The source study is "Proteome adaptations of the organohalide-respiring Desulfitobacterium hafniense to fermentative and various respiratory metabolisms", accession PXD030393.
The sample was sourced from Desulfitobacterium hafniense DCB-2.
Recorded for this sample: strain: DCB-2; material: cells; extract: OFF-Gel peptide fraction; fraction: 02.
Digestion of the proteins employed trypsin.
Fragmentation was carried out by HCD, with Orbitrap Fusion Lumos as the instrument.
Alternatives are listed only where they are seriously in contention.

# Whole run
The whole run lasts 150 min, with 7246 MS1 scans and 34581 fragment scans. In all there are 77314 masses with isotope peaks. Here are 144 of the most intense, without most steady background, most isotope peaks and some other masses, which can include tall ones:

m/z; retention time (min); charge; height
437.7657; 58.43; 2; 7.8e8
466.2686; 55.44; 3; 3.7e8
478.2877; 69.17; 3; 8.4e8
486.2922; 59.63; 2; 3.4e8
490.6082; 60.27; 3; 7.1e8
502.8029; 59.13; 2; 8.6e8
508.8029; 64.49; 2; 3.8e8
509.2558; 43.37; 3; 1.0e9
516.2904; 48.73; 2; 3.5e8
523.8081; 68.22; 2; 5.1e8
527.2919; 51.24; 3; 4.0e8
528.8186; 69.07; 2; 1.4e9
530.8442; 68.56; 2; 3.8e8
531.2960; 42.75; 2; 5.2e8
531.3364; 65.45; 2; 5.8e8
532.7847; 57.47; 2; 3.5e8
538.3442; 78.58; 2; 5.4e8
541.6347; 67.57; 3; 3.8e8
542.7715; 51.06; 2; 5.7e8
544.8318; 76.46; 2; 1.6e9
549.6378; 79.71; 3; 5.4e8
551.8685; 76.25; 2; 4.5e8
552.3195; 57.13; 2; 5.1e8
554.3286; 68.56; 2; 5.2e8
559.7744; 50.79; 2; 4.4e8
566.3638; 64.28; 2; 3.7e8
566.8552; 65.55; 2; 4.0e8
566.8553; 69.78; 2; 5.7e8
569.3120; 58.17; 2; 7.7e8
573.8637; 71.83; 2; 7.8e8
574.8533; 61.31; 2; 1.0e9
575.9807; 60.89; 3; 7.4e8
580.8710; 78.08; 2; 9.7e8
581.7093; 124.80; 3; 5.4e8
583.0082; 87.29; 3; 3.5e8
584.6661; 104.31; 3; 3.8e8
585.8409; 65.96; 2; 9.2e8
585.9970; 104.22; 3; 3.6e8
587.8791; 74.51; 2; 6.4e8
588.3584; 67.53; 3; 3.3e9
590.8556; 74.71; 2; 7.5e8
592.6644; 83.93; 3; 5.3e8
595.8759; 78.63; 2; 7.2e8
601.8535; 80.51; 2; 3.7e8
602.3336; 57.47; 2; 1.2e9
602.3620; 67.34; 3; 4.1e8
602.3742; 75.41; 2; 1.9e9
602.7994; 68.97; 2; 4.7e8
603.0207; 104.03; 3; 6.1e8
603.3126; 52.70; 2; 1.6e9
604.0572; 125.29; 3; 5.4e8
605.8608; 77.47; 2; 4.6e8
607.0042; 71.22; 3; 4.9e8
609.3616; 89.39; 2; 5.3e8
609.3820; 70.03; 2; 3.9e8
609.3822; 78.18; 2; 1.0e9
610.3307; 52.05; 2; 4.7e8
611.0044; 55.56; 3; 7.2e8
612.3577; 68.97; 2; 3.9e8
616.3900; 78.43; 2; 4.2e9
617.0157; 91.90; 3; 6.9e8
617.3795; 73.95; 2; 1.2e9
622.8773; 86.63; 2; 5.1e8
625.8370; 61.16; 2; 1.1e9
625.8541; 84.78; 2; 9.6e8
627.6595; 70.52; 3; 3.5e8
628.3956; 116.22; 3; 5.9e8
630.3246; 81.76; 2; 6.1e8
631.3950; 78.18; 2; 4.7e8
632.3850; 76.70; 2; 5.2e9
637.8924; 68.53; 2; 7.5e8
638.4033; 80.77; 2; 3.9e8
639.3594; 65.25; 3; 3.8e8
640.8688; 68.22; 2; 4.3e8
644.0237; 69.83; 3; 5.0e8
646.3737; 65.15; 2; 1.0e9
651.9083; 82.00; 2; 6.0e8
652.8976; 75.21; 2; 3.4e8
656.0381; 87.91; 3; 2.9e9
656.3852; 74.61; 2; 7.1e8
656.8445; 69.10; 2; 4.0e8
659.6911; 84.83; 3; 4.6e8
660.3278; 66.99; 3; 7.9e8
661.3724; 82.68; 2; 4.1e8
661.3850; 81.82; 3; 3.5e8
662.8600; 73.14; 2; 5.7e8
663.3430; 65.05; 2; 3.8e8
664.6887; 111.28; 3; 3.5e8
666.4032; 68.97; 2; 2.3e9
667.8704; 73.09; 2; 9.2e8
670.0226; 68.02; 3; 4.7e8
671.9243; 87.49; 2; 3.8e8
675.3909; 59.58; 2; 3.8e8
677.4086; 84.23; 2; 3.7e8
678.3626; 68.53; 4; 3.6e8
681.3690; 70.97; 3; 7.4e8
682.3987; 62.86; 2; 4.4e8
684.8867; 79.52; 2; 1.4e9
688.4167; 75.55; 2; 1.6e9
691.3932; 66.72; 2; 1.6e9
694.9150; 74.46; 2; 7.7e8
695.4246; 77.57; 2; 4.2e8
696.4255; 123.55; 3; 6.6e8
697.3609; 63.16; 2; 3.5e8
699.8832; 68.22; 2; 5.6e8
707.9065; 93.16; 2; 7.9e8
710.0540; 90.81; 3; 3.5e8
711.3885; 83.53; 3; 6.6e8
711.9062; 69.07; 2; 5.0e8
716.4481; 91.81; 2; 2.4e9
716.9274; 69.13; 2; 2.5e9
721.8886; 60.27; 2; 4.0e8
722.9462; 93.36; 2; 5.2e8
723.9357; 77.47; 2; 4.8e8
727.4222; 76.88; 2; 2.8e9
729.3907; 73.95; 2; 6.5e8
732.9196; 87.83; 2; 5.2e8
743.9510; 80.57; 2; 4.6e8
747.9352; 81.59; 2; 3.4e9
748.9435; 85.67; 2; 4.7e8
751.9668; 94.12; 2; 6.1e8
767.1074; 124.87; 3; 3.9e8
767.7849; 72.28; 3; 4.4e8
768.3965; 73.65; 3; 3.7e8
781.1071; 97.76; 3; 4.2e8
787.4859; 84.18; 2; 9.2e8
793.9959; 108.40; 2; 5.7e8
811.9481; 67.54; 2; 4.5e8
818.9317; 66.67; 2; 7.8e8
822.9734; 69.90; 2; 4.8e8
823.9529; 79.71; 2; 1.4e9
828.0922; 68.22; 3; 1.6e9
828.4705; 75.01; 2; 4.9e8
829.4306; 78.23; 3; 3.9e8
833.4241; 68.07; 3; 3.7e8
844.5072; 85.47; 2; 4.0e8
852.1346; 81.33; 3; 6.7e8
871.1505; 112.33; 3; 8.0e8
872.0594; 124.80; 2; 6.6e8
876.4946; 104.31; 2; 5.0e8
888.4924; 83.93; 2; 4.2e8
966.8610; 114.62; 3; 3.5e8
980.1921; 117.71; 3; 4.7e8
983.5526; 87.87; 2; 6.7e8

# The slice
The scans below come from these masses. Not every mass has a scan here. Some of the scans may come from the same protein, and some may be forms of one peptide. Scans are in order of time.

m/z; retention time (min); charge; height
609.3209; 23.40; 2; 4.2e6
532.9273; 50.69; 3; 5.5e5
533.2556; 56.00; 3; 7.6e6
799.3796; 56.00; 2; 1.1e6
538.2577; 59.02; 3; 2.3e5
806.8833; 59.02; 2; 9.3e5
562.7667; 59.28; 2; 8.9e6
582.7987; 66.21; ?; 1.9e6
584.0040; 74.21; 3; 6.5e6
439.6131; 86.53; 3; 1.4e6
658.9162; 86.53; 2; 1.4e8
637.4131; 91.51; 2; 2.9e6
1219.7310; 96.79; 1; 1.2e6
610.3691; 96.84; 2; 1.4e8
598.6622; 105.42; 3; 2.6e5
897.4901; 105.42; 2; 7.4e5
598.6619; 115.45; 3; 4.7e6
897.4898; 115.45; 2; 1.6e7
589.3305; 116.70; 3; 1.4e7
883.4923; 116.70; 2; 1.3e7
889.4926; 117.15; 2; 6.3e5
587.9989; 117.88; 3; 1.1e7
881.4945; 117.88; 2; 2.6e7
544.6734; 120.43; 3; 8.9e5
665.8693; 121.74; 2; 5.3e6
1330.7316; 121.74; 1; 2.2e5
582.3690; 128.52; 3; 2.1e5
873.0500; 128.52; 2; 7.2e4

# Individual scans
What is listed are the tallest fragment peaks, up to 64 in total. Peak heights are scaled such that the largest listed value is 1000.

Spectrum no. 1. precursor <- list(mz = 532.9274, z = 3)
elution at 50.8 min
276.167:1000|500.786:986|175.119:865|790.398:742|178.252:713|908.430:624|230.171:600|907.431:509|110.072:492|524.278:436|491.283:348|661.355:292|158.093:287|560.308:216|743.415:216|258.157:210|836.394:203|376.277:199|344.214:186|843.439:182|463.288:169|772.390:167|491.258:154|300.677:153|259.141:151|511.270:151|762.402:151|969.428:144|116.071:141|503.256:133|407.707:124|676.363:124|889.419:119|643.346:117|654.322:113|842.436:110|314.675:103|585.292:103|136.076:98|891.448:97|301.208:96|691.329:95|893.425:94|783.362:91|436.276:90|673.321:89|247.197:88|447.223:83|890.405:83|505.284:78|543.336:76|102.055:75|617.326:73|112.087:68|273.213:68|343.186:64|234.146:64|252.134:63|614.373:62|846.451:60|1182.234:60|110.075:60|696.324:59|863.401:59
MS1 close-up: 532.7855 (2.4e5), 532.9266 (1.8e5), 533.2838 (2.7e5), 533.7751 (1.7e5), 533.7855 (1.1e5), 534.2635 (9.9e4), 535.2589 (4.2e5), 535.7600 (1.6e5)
Peak labels: 175.119 y1 +R, 491.258 y4 +STQ, 654.322 y5 +Y, 783.362 y6 +E, 969.428 y8 +GE, 344.214 b1 +(+229.16)-N, 491.283 b2 +F, 314.675 b3++ +H, 343.186 b4++ +G, 407.707 b5++ +E, 158.093 y1-NH3, 463.288 a2, 102.055 imm. E, 110.072 imm. H, 112.087 imm. R-NH3, 136.076 imm. Y, 230.171 whole tag
ID: (+229.16)-NFHGEEYSTQR (0.95)

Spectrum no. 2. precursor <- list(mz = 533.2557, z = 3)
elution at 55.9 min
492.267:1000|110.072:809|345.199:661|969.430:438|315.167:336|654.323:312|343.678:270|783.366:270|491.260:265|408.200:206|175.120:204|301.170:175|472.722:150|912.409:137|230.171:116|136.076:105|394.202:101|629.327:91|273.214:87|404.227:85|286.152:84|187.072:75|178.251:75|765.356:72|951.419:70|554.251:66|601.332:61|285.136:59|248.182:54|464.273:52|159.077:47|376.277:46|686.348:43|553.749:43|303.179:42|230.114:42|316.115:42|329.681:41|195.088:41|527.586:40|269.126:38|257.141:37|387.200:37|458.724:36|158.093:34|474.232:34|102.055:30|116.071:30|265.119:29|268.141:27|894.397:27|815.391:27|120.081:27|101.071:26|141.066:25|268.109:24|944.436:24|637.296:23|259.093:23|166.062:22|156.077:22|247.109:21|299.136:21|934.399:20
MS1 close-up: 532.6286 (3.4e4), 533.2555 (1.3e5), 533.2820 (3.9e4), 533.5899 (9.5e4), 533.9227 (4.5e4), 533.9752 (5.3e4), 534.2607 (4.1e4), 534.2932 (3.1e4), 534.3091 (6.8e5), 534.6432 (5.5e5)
Relative to scan 1, this peptide measures about 0.98 Da heavier. Shared peaks include scan 1's y1, y4, y5, y6 and y8. Shifted by that mass, divided by the ion's charge: scan 1's b1 to 345.199, b2 to 492.267, b3++ to 315.167, b4++ to 343.678, b5++ to 408.200.
Peak labels: 175.120 y1 +R, 303.179 y2 +Q, 404.227 y3 +T, 491.260 y4 +S, 654.323 y5 +Y, 783.366 y6 +E, 912.409 y7 +E, 969.430 y8 +G, 553.749 y9++ +H, 345.199 b1 +(+229.16)-N(+0.98), 492.267 b2 +F, 629.327 b3 +H, 315.167 b3++, 686.348 b4 +G, 343.678 b4++, 815.391 b5 +E, 408.200 b5++, 944.436 b6 +E, 472.722 b6++, 554.251 b7++ +Y, 158.093 y1-NH3, 286.152 y2-NH3, 387.200 y3-NH3, 474.232 y4-NH3, 637.296 y5-NH3, 765.356 y6-H2O, 894.397 y7-H2O, 951.419 y8-H2O, 464.273 a2, 601.332 a3, 159.077 GE-CO internal, 187.072 GE internal, 195.088 HG internal, 230.114 TQ internal, 257.141 FH-CO internal, 259.093 EE internal, 285.136 FH internal, 316.115 GEE internal, 101.071 imm. Q, 102.055 imm. E, 110.072 imm. H, 120.081 imm. F, 136.076 imm. Y, 230.171 whole tag
ID: (+229.16)-N(+0.98)FHGEEYSTQR (0.99)

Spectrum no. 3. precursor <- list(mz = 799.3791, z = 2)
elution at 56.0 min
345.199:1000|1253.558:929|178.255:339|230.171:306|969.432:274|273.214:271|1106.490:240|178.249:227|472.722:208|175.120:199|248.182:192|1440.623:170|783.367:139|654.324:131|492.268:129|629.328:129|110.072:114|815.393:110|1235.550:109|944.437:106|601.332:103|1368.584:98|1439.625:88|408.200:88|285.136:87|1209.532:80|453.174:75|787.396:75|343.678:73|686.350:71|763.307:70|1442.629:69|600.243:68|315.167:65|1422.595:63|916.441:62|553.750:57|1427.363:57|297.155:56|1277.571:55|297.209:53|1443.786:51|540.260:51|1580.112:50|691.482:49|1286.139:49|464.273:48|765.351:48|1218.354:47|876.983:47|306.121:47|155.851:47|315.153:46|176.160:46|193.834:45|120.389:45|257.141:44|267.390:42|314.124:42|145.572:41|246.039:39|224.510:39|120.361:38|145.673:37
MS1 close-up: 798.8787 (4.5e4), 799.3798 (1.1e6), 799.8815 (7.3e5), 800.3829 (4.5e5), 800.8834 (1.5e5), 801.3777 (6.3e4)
The same neutral mass as scan 2, in a different charge state and at about the same time. The peaks in common include that scan's b5++, b6, b6++, y1, y5, y6, y8 and y9++.
Peak labels: 175.120 y1 +R, 654.324 y5, 783.367 y6 +E, 969.432 y8 +GE, 1106.490 y9 +H, 553.750 y9++, 1253.558 y10 +F, 345.199 b1 +(+229.16)-N(+0.98), 492.268 b2 +F, 629.328 b3 +H, 686.350 b4 +G, 815.393 b5 +E, 408.200 b5++, 944.437 b6 +E, 472.722 b6++, 765.351 y6-H2O, 1235.550 y10-H2O, 1277.571 b9-H2O, 464.273 a2, 601.332 a3, 787.396 a5, 916.441 a6, 257.141 FH-CO internal, 285.136 FH internal, 453.174 HGEE internal, 110.072 imm. H, 230.171 whole tag
ID: (+229.16)-N(+0.98)FHGEEYSTQR (0.99)

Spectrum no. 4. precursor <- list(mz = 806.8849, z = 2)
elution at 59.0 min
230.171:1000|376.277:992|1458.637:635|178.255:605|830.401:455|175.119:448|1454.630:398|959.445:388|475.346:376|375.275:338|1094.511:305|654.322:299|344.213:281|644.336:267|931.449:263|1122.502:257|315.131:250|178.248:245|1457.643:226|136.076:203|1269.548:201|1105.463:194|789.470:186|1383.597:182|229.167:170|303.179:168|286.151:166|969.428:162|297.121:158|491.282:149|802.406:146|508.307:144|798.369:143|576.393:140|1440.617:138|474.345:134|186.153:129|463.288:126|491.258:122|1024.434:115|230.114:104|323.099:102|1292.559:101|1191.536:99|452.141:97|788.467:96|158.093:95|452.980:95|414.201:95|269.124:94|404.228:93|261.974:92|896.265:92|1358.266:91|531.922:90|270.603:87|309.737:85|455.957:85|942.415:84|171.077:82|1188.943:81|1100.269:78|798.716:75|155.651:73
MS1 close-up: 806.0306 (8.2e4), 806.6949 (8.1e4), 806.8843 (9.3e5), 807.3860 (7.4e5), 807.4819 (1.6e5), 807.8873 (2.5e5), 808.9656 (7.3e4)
Relative to scan 1, this peptide measures about 15.99 Da heavier. Recurring here: scan 1's b1, b2, y1, y4, y5 and y8.
Peak labels: 175.119 y1 +R, 303.179 y2 +Q, 404.228 y3 +T, 491.258 y4 +S, 654.322 y5 +Y, 969.428 y8 +GEE, 1269.548 y10 +FH(+15.99), 344.213 b1 +(+229.16)-N, 491.282 b2 +F, 644.336 b3 +H(+15.99), 830.401 b5 +GE, 959.445 b6 +E, 1122.502 b7 +Y, 158.093 y1-NH3, 286.151 y2-NH3, 942.415 b6-NH3, 1191.536 b8-H2O, 463.288 a2, 802.406 a5, 931.449 a6, 1094.511 a7, 798.369 p-NH3++, 136.076 imm. Y, 230.171 whole tag
ID: (+229.16)-NFH(+15.99)GEEYSTQR (0.90)

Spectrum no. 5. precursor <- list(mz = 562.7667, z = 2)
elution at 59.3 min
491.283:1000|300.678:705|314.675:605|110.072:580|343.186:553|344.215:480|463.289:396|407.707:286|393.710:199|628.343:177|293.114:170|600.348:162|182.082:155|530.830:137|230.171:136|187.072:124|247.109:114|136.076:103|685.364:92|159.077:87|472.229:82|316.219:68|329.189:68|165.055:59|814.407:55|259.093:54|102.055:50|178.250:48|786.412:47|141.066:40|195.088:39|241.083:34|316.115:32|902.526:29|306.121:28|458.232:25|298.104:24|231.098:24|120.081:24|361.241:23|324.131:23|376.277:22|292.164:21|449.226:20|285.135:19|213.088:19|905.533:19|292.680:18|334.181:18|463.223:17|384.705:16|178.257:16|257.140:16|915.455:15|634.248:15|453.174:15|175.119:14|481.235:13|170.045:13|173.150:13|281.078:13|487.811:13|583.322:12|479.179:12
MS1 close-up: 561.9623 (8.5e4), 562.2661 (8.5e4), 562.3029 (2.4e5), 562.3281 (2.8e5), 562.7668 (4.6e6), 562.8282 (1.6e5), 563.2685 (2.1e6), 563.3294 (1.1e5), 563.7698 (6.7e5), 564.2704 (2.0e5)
Against scan 1, the neutral mass is about 472.24 Da lighter. Shared peaks include scan 1's b1, b2, b4++ and b5++. Shifted by that mass: scan 1's y5 to 182.082 (y1 here).
Peak labels: 182.082 y1 +Y, 634.248 y5, 344.215 b1 +(+229.16)-N, 491.283 b2 +F, 628.343 b3 +H, 685.364 b4 +G, 343.186 b4++, 814.407 b5 +E, 407.707 b5++, 472.229 b6++ +E, 293.114 y2-H2O, 479.179 y4-H2O, 334.181 b4-H2O++, 463.223 b6-H2O++, 316.219 a1, 463.289 a2, 600.348 a3, 786.412 a5, 159.077 GE-CO internal, 187.072 GE internal, 195.088 HG internal, 231.098 EE-CO internal, 241.083 EE-H2O internal, 257.140 FH-CO internal, 259.093 EE internal, 285.135 FH internal, 298.104 GEE-H2O internal, 306.121 HGE-H2O internal, 316.115 GEE internal, 324.131 HGE internal, 453.174 HGEE internal, 102.055 imm. E, 110.072 imm. H, 120.081 imm. F, 136.076 imm. Y, 230.171 whole tag
ID: (+229.16)-NFHGEEY (0.95)

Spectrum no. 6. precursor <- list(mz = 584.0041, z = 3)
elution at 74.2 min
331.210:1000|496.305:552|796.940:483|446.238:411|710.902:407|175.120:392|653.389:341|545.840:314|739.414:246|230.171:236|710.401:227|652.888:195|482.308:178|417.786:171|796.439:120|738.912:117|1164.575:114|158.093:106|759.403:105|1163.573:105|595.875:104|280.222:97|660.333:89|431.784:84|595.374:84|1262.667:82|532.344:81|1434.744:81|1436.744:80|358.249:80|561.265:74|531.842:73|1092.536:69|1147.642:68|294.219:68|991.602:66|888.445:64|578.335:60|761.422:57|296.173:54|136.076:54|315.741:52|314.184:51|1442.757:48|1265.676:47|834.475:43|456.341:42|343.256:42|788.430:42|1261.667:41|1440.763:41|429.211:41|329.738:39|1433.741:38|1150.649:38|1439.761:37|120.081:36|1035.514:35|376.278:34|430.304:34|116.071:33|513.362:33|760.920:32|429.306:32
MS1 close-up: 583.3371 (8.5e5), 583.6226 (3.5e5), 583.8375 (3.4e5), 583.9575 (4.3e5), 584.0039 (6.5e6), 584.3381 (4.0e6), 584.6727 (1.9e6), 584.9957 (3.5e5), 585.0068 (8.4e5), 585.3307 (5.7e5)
Peak labels: 175.120 y1 +R, 331.210 y3 +GV, 446.238 y4 +D, 561.265 y5 +D, 660.333 y6 +V, 759.403 y7 +V, 888.445 y8 +E, 1035.514 y9 +F, 1092.536 y10 +G, 1163.573 y11 +A, 294.219 b1++ +(+229.16)-K(+229.16), 329.738 b2++ +A, 358.249 b3++ +G, 431.784 b4++ +F, 991.602 b5 +E, 496.305 b5++, 545.840 b6++ +V, 595.374 b7++ +V, 652.888 b8++ +D, 710.401 b9++ +D, 738.912 b10++ +G, 158.093 y1-NH3, 314.184 y3-NH3, 429.211 y4-NH3, 120.081 imm. F, 230.171 whole tag, 595.875 b7++ isotope, 1164.575 y11 isotope
ID: (+229.16)-K(+229.16)AGFEVVDDGVR (0.99)

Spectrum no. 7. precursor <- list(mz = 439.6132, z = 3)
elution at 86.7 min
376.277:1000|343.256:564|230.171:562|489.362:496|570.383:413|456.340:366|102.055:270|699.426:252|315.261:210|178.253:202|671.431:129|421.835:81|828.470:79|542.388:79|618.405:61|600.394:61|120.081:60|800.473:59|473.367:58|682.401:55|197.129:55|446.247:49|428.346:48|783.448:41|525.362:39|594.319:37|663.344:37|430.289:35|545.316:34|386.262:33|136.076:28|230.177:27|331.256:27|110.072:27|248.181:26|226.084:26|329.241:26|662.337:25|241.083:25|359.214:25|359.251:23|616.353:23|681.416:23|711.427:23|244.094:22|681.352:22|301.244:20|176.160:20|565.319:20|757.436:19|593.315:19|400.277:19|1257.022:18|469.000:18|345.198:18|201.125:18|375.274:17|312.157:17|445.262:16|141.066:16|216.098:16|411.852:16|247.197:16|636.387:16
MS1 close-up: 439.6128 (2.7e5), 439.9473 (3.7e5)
Peak labels: 376.277 y1 +K(+229.16), 489.362 y2 +L, 618.405 y3 +E, 343.256 b1 +(+229.16)-L, 456.340 b2 +L, 570.383 b3 +N, 699.426 b4 +E, 828.470 b5 +E, 359.251 y1-NH3, 600.394 y3-H2O, 681.416 b4-H2O, 682.401 b4-NH3, 315.261 a1, 428.346 a2, 542.388 a3, 671.431 a4, 800.473 a5, 216.098 NE-CO internal, 226.084 NE-H2O internal, 244.094 NE internal, 102.055 imm. E, 230.171 whole tag
ID: (+229.16)-LLNEELK(+229.16) (0.99)

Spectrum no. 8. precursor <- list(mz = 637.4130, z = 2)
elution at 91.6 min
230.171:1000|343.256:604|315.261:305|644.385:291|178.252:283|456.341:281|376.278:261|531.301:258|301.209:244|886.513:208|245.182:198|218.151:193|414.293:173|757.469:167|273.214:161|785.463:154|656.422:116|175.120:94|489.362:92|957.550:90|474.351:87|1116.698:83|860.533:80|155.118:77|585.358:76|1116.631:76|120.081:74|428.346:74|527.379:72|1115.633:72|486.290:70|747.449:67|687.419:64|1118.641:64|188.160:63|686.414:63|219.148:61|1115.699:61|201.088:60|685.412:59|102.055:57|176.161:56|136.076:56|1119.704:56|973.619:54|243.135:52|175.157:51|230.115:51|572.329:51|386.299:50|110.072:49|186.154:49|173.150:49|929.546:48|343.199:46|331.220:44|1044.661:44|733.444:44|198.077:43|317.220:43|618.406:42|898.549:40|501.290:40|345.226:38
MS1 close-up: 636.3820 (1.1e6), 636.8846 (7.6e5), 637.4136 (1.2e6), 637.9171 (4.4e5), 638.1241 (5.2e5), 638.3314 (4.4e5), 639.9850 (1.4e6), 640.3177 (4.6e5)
Peak labels: 376.278 y1 +K(+229.16), 489.362 y2 +I, 618.406 y3 +E, 747.449 y4 +E, 860.533 y5 +L, 973.619 y6 +I, 301.209 b1 +(+229.16)-A, 414.293 b2 +I, 527.379 b3 +L, 656.422 b4 +E, 785.463 b5 +E, 898.549 b6 +I, 273.214 a1, 386.299 a2, 757.469 a5, 102.055 imm. E, 230.171 whole tag
ID: (+229.16)-AILEEIK(+229.16) (0.99)

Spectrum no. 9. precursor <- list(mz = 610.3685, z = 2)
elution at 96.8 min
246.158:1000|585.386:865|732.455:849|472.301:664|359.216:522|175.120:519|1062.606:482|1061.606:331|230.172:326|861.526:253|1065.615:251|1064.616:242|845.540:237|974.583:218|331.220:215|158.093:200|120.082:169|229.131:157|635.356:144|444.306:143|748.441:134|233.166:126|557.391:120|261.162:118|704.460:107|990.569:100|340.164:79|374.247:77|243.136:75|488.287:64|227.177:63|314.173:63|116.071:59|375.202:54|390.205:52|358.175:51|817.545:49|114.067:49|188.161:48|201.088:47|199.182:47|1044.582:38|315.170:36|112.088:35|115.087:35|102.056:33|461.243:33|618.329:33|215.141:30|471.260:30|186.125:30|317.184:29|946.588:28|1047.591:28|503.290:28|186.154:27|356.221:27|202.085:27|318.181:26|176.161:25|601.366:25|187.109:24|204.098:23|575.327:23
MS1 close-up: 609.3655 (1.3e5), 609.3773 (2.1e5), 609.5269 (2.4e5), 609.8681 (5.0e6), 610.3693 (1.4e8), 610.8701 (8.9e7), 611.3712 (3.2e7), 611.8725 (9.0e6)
Peak labels: 175.120 y1 +R, 246.158 y2 +A, 375.202 y3 +E, 488.287 y4 +I, 635.356 y5 +F, 318.181 y5++, 748.441 y6 +I, 861.526 y7 +L, 359.216 b1 +(+229.16)-E, 472.301 b2 +L, 585.386 b3 +I, 732.455 b4 +F, 845.540 b5 +I, 974.583 b6 +E, 158.093 y1-NH3, 229.131 y2-NH3, 358.175 y3-NH3, 471.260 y4-NH3, 618.329 y5-NH3, 331.220 a1, 444.306 a2, 557.391 a3, 704.460 a4, 817.545 a5, 946.588 a6, 601.366 p-H2O++, 199.182 LI-CO internal, 201.088 EA internal, 215.141 IE-CO internal, 227.177 LI internal, 233.166 IF-CO internal, 243.136 IE internal, 261.162 IF internal, 314.173 IEA internal, 374.247 LIF internal, 390.205 FIE internal, 461.243 FIEA internal, 503.290 IFIE internal, 102.056 imm. E, 112.088 imm. R-NH3, 120.082 imm. F, 230.172 whole tag
ID: (+229.16)-ELIFIEAR (0.99)

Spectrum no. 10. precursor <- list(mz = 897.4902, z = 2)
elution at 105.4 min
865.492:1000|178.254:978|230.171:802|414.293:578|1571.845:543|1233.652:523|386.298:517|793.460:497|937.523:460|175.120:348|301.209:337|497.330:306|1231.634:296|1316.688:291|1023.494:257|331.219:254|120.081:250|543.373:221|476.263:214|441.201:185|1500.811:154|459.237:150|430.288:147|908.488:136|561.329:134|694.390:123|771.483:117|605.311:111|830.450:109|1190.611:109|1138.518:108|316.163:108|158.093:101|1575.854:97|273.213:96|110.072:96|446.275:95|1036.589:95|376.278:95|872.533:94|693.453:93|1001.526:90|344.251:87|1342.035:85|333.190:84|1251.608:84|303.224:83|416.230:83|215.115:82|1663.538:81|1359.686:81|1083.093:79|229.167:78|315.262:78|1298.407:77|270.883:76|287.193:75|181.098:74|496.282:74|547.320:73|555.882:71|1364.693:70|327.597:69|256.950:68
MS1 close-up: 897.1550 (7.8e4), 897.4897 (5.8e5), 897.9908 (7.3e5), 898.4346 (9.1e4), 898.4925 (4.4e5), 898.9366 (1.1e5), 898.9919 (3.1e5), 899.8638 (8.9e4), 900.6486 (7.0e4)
Peak labels: 175.120 y1 +R, 476.263 y4 +PFG, 605.311 y5 +E, 1023.494 y8 +TVW(+31.99), 1138.518 y9 +D, 1251.608 y10 +I, 1364.693 y11 +L, 331.219 b1 +(+229.16)-T, 430.288 b2 +V, 543.373 b3 +L, 771.483 b5 +ID, 872.533 b6 +T, 158.093 y1-NH3, 215.115 y2-NH3, 459.237 y4-NH3, 303.224 a1, 120.081 imm. F, 230.171 whole tag
ID: (+229.16)-TVLIDTVW(+31.99)EPFGR (0.85); other (0.15)

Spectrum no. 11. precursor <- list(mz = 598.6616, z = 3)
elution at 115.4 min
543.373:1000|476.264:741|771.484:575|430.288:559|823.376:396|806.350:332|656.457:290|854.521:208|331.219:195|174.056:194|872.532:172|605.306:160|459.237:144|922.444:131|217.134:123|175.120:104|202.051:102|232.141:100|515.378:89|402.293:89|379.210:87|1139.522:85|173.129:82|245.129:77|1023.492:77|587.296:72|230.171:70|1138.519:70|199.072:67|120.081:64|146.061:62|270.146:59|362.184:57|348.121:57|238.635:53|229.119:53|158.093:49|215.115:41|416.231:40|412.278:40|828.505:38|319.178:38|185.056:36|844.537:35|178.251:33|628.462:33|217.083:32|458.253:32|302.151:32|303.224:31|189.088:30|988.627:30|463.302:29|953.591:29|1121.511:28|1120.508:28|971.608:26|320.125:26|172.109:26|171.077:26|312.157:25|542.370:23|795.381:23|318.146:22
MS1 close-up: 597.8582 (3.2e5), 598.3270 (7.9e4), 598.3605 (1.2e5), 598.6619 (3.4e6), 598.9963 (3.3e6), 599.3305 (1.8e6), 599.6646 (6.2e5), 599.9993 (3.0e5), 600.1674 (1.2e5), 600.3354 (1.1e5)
Same neutral mass as scan 10, at another charge, but 10 min later. Recurring here: that scan's b3, b5, b6, y1, y4, y5, y8 and y9.
Peak labels: 175.120 y1 +R, 232.141 y2 +G, 379.210 y3 +F, 476.264 y4 +P, 238.635 y4++, 605.306 y5 +E, 823.376 y6 +W(+31.99), 922.444 y7 +V, 1023.492 y8 +T, 1138.519 y9 +D, 331.219 b1 +(+229.16)-T, 430.288 b2 +V, 543.373 b3 +L, 656.457 b4 +I, 771.484 b5 +D, 872.532 b6 +T, 971.608 b7 +V, 158.093 y1-NH3, 215.115 y2-NH3, 362.184 y3-NH3, 458.253 y4-H2O, 459.237 y4-NH3, 587.296 y5-H2O, 806.350 y6-NH3, 1120.508 y9-H2O, 412.278 b2-H2O, 854.521 b6-H2O, 953.591 b7-H2O, 303.224 a1, 402.293 a2, 515.378 a3, 628.462 a4, 844.537 a6, 189.088 DT-CO internal, 199.072 DT-H2O internal, 217.083 DT internal, 217.134 PF-CO internal, 229.119 ID internal, 245.129 PF internal, 302.151 PFG internal, 318.146 VW(+31.99) internal, 320.125 W(+31.99)E-CO internal, 348.121 W(+31.99)E internal, 120.081 imm. F, 230.171 whole tag, 1121.511 y9-H2O isotope, 1139.522 y9 isotope
ID: (+229.16)-TVLIDTVW(+31.99)EPFGR (0.90)

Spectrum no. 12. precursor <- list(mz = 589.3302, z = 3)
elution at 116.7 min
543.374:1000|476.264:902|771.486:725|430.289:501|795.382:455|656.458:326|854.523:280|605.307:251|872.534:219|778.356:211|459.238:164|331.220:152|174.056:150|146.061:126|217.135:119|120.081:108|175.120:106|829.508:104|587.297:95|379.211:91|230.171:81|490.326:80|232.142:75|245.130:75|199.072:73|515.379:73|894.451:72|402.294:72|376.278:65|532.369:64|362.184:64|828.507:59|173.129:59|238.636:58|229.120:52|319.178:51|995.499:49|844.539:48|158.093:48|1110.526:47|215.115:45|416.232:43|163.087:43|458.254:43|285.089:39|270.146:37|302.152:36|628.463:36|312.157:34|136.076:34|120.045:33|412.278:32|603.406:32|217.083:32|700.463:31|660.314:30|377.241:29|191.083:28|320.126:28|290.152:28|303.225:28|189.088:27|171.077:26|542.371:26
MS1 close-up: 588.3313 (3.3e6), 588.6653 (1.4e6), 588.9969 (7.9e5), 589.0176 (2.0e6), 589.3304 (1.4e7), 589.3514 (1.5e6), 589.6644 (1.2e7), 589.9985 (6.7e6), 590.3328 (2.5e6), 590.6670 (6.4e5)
Against scan 11, this peptide measures about 27.99 Da lighter. Shared peaks include scan 11's b5, b6, y1, y2, y3, y4, y4++ and y5. Moved by the same mass: scan 11's y6 to 795.382, y7 to 894.451, y8 to 995.499, y9 to 1110.526.
Peak labels: 175.120 y1 +R, 232.142 y2 +G, 379.211 y3 +F, 476.264 y4 +P, 238.636 y4++, 605.307 y5 +E, 795.382 y6 +W(+3.99), 894.451 y7 +V, 995.499 y8 +T, 1110.526 y9 +D, 331.220 b1 +(+229.16)-T, 430.289 b2 +V, 543.374 b3 +L, 656.458 b4 +I, 771.486 b5 +D, 872.534 b6 +T, 158.093 y1-NH3, 215.115 y2-NH3, 362.184 y3-NH3, 458.254 y4-H2O, 459.238 y4-NH3, 587.297 y5-H2O, 778.356 y6-NH3, 412.278 b2-H2O, 854.523 b6-H2O, 303.225 a1, 402.294 a2, 515.379 a3, 628.463 a4, 844.539 a6, 189.088 DT-CO internal, 199.072 DT-H2O internal, 217.083 DT internal, 217.135 PF-CO internal, 229.120 ID internal, 245.130 PF internal, 290.152 VW(+3.99) internal, 302.152 PFG internal, 320.126 W(+3.99)E internal, 120.081 imm. F, 230.171 whole tag
ID: (+229.16)-TVLIDTVW(+3.99)EPFGR (0.90)

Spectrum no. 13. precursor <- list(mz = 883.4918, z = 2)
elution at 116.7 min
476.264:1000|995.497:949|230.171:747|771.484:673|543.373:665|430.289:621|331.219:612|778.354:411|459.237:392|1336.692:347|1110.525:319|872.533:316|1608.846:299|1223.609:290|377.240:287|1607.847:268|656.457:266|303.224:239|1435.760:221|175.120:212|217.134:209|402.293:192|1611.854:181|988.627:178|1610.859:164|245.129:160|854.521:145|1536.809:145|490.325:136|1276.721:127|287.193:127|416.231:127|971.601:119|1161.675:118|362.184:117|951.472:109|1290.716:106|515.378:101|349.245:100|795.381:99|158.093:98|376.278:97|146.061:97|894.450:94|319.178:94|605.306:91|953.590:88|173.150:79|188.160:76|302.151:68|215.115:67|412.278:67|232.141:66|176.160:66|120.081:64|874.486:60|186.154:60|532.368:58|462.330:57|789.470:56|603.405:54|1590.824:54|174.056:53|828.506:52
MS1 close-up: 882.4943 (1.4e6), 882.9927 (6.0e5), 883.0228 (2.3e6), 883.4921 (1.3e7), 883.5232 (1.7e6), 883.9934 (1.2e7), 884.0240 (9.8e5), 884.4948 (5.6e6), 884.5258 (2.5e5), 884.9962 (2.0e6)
Same neutral mass as scan 12, at another charge and at about the same time. The peaks in common include scan 12's y1, y2, y4, y5, y6, y7, y8 and y9.
Peak labels: 175.120 y1 +R, 232.141 y2 +G, 476.264 y4 +PF, 605.306 y5 +E, 795.381 y6 +W(+3.99), 894.450 y7 +V, 995.497 y8 +T, 1110.525 y9 +D, 1223.609 y10 +I, 1336.692 y11 +L, 1435.760 y12 +V, 331.219 b1 +(+229.16)-T, 430.289 b2 +V, 543.373 b3 +L, 656.457 b4 +I, 771.484 b5 +D, 872.533 b6 +T, 971.601 b7 +V, 1161.675 b8 +W(+3.99), 1290.716 b9 +E, 158.093 y1-NH3, 215.115 y2-NH3, 362.184 y3-NH3, 459.237 y4-NH3, 778.354 y6-NH3, 412.278 b2-H2O, 854.521 b6-H2O, 953.590 b7-H2O, 303.224 a1, 402.293 a2, 515.378 a3, 874.486 p-H2O++, 217.134 PF-CO internal, 245.129 PF internal, 302.151 PFG internal, 120.081 imm. F, 230.171 whole tag
ID: (+229.16)-TVLIDTVW(+3.99)EPFGR (0.90)

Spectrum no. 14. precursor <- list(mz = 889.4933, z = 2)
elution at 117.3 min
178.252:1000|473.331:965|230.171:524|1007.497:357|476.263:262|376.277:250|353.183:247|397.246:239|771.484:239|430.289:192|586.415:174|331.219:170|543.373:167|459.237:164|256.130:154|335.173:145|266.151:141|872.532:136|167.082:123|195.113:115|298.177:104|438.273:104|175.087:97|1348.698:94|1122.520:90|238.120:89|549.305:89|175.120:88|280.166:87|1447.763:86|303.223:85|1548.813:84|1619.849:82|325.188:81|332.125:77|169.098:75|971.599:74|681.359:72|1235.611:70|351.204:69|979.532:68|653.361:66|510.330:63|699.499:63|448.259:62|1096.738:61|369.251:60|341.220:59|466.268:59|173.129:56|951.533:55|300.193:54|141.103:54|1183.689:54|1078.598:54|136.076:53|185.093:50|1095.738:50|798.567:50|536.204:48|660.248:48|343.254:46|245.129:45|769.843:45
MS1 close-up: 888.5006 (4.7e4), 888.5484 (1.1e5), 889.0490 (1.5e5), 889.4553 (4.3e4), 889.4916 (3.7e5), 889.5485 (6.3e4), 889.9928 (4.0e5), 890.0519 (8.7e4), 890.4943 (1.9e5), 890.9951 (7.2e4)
Compared with scan 13, this peptide measures about 12.00 Da heavier. Recurring here: scan 13's b1, b2, b3, b5, b6, b7, y1 and y4. Moved by the same mass: scan 13's y8 to 1007.497, y9 to 1122.520, y10 to 1235.611, y11 to 1348.698, y12 to 1447.763.
Peak labels: 175.120 y1 +R, 476.263 y4 +PFG, 1007.497 y8, 1122.520 y9 +D, 1235.611 y10 +I, 1348.698 y11 +L, 1447.763 y12 +V, 331.219 b1 +(+229.16)-T, 430.289 b2 +V, 543.373 b3 +L, 771.484 b5 +ID, 872.532 b6 +T, 971.599 b7 +V, 459.237 y4-NH3, 303.223 a1, 230.171 whole tag
ID: (+229.16)-TVLIDTVW(+15.99)EPFGR (0.75); other (0.25)

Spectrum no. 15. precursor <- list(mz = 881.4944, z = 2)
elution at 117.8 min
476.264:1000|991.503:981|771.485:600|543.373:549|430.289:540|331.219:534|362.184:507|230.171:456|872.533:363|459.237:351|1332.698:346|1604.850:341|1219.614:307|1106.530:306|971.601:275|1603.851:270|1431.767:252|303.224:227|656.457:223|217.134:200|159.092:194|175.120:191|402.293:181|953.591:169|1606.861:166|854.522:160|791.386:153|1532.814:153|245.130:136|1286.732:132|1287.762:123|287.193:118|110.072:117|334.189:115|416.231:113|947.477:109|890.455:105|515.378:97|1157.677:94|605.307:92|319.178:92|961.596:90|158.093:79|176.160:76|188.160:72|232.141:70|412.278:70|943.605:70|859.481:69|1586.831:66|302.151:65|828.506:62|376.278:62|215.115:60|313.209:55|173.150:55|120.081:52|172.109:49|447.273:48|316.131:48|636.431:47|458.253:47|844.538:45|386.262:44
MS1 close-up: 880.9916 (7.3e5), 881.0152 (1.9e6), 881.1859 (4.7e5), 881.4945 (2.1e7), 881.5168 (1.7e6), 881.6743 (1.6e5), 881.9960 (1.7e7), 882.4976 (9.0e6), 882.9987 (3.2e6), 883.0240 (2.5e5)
Compared with scan 12, the neutral mass is about 3.99 Da lighter. Recurring here: that scan's b3, b4, b5, b6, y1, y2, y4 and y5. Moved by the same mass: scan 12's y6 to 791.386, y7 to 890.455, y8 to 991.503, y9 to 1106.530.
Peak labels: 175.120 y1 +R, 232.141 y2 +G, 476.264 y4 +PF, 605.307 y5 +E, 791.386 y6 +W, 890.455 y7 +V, 991.503 y8 +T, 1106.530 y9 +D, 1219.614 y10 +I, 1332.698 y11 +L, 1431.767 y12 +V, 331.219 b1 +(+229.16)-T, 430.289 b2 +V, 543.373 b3 +L, 656.457 b4 +I, 771.485 b5 +D, 872.533 b6 +T, 971.601 b7 +V, 1157.677 b8 +W, 1286.732 b9 +E, 158.093 y1-NH3, 215.115 y2-NH3, 362.184 y3-NH3, 458.253 y4-H2O, 459.237 y4-NH3, 412.278 b2-H2O, 854.522 b6-H2O, 953.591 b7-H2O, 303.224 a1, 402.293 a2, 515.378 a3, 844.538 a6, 943.605 a7, 217.134 PF-CO internal, 245.130 PF internal, 302.151 PFG internal, 316.131 WE internal, 120.081 imm. F, 159.092 imm. W, 230.171 whole tag
ID: (+229.16)-TVLIDTVWEPFGR (0.99)

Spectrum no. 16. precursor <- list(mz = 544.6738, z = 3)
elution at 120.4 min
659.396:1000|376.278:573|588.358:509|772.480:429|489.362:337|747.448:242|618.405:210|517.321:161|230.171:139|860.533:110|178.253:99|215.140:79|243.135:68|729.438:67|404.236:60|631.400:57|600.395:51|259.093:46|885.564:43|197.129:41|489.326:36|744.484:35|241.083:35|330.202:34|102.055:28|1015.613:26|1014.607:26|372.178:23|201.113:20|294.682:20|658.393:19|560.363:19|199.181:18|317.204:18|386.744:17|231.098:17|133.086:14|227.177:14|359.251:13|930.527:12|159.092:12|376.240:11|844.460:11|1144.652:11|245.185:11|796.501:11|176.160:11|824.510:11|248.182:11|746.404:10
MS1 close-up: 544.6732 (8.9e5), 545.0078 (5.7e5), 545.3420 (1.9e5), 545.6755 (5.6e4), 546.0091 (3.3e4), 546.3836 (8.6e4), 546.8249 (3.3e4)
Against scan 8, this peptide measures about 358.19 Da heavier. Recurring here: that scan's y1, y2, y3, y4 and y5. Moved by the same mass: that scan's b1 to 659.396 (b5 here), b2 to 772.480 (b6 here), b3 to 885.564 (b7 here), b4 to 1014.607 (b8 here).
Peak labels: 376.278 y1 +K(+229.16), 489.362 y2 +I, 245.185 y2++, 618.405 y3 +E, 747.448 y4 +E, 860.533 y5 +L, 317.204 b1 +(+229.16)-S, 404.236 b2 +S, 517.321 b3 +I, 588.358 b4 +A, 659.396 b5 +A, 772.480 b6 +I, 885.564 b7 +L, 1014.607 b8 +E, 359.251 y1-NH3, 600.395 y3-H2O, 729.438 y4-H2O, 376.240 a2, 489.326 a3, 560.363 a4, 631.400 a5, 744.484 a6, 199.181 IL-CO internal, 215.140 LE-CO internal, 227.177 IL internal, 231.098 EE-CO internal, 241.083 EE-H2O internal, 243.135 LE internal, 259.093 EE internal, 372.178 LEE internal, 102.055 imm. E, 230.171 whole tag, 1015.613 b8 isotope
ID: (+229.16)-SSIAAILEEIK(+229.16) (0.99)

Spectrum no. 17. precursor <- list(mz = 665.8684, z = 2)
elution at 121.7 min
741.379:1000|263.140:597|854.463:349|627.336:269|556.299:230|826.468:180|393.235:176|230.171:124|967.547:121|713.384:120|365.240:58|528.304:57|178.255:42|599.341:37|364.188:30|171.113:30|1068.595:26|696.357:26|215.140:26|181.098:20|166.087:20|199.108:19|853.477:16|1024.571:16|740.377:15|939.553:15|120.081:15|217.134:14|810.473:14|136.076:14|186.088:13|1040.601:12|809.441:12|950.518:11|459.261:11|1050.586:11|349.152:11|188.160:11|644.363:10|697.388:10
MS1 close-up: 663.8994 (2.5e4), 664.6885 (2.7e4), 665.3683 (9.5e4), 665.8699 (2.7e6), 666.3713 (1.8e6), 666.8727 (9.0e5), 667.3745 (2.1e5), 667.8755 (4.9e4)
Peak labels: 166.087 y1 +F, 263.140 y2 +P, 364.188 y3 +T, 393.235 b1 +(+229.16)-Y, 556.299 b2 +Y, 627.336 b3 +A, 741.379 b4 +N, 854.463 b5 +I, 967.547 b6 +L, 1068.595 b7 +T, 459.261 y4-H2O, 950.518 b6-NH3, 1050.586 b7-H2O, 365.240 a1, 528.304 a2, 599.341 a3, 713.384 a4, 826.468 a5, 939.553 a6, 1040.601 a7, 171.113 TP-CO internal, 181.098 TP-H2O internal, 186.088 AN internal, 199.108 TP internal, 215.140 LT internal, 349.152 YAN internal, 120.081 imm. F, 136.076 imm. Y, 230.171 whole tag
ID: (+229.16)-YYANILTPF (0.99)

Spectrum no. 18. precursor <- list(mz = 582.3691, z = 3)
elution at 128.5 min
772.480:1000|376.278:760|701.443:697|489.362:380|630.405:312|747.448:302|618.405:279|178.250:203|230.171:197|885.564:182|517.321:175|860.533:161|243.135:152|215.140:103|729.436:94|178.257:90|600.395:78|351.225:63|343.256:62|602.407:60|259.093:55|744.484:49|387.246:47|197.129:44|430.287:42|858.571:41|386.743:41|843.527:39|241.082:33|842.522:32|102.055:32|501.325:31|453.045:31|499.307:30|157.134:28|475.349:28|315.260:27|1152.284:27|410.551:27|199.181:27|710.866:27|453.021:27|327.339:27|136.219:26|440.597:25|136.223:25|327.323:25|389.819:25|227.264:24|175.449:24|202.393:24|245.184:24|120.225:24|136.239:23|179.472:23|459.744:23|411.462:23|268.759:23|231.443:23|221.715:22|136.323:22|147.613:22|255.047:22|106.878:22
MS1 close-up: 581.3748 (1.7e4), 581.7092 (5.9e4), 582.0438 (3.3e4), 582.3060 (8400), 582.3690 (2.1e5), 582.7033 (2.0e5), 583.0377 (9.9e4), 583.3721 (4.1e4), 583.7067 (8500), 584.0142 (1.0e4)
Compared with scan 16, this peptide measures about 113.09 Da heavier. The peaks in common include scan 16's y1, y2, y2++, y3, y4 and y5. Shifted by that mass: scan 16's b1 to 430.287 (b2 here), b2 to 517.321 (b3 here), b3 to 630.405 (b4 here), b4 to 701.443 (b5 here), b5 to 772.480 (b6 here).
Peak labels: 376.278 y1 +K(+229.16), 489.362 y2 +I, 245.184 y2++, 618.405 y3 +E, 747.448 y4 +E, 860.533 y5 +L, 343.256 b1 +(+229.16)-L, 430.287 b2 +S, 517.321 b3 +S, 630.405 b4 +I, 701.443 b5 +A, 772.480 b6 +A, 885.564 b7 +I, 600.395 y3-H2O, 729.436 y4-H2O, 842.522 y5-H2O, 499.307 b3-H2O, 315.260 a1, 602.407 a4, 744.484 a6, 215.140 LE-CO internal, 241.082 EE-H2O internal, 243.135 LE internal, 259.093 EE internal, 102.055 imm. E, 230.171 whole tag
ID: (+229.16)-LSSIAAILEEIK(+229.16) (0.99)

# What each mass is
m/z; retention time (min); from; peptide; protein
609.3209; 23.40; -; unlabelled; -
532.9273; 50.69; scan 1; (+229.16)-NFHGEEYSTQR; Beta-lactamase domain protein (B8G130)
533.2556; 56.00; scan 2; (+229.16)-N(+0.98)FHGEEYSTQR; Beta-lactamase domain protein (B8G130)
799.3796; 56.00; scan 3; (+229.16)-N(+0.98)FHGEEYSTQR; Beta-lactamase domain protein (B8G130)
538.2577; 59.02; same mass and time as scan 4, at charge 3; (+229.16)-NFH(+15.99)GEEYSTQR; Beta-lactamase domain protein (B8G130)
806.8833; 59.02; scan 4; (+229.16)-NFH(+15.99)GEEYSTQR; Beta-lactamase domain protein (B8G130)
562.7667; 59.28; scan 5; (+229.16)-NFHGEEY; Beta-lactamase domain protein (B8G130)
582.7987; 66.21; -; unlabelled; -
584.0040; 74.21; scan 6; (+229.16)-K(+229.16)AGFEVVDDGVR; Beta-lactamase domain protein (B8G130)
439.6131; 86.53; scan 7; (+229.16)-LLNEELK(+229.16); Beta-lactamase domain protein (B8G130)
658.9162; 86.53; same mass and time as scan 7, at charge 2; (+229.16)-LLNEELK(+229.16); Beta-lactamase domain protein (B8G130)
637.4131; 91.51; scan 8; (+229.16)-AILEEIK(+229.16); Beta-lactamase domain protein (B8G130)
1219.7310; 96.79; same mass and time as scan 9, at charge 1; (+229.16)-ELIFIEAR; Beta-lactamase domain protein (B8G130)
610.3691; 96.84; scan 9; (+229.16)-ELIFIEAR; Beta-lactamase domain protein (B8G130)
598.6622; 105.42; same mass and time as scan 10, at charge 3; (+229.16)-TVLIDTVW(+31.99)EPFGR; Beta-lactamase domain protein (B8G130)
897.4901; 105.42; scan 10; (+229.16)-TVLIDTVW(+31.99)EPFGR; Beta-lactamase domain protein (B8G130)
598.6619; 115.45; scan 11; (+229.16)-TVLIDTVW(+31.99)EPFGR; Beta-lactamase domain protein (B8G130)
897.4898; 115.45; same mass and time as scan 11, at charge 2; (+229.16)-TVLIDTVW(+31.99)EPFGR; Beta-lactamase domain protein (B8G130)
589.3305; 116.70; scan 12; (+229.16)-TVLIDTVW(+3.99)EPFGR; Beta-lactamase domain protein (B8G130)
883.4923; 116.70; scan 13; (+229.16)-TVLIDTVW(+3.99)EPFGR; Beta-lactamase domain protein (B8G130)
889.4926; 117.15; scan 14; (+229.16)-TVLIDTVW(+15.99)EPFGR (uncertain); Beta-lactamase domain protein (B8G130), if the peptide is right
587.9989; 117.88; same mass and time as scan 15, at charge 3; (+229.16)-TVLIDTVWEPFGR; Beta-lactamase domain protein (B8G130)
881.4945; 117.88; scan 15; (+229.16)-TVLIDTVWEPFGR; Beta-lactamase domain protein (B8G130)
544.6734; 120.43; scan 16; (+229.16)-SSIAAILEEIK(+229.16); Beta-lactamase domain protein (B8G130)
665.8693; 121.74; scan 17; (+229.16)-YYANILTPF; Beta-lactamase domain protein (B8G130)
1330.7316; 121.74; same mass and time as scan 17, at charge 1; (+229.16)-YYANILTPF; Beta-lactamase domain protein (B8G130)
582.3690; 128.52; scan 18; (+229.16)-LSSIAAILEEIK(+229.16); Beta-lactamase domain protein (B8G130)
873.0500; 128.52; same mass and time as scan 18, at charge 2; (+229.16)-LSSIAAILEEIK(+229.16); Beta-lactamase domain protein (B8G130)

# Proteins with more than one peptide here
- Scans 1, 2, 3, 4, 5, 6, 7, 8, 9, 10, 11, 12, 13, 15, 16, 17 and 18: 10 peptides of Beta-lactamase domain protein (Dhaf_1187, B8G130). These scans cover residues 21-31, 45-57, 135-142, 192-200, 318-329 and 353-371 of its 396 residues. Scan 14 may belong here too.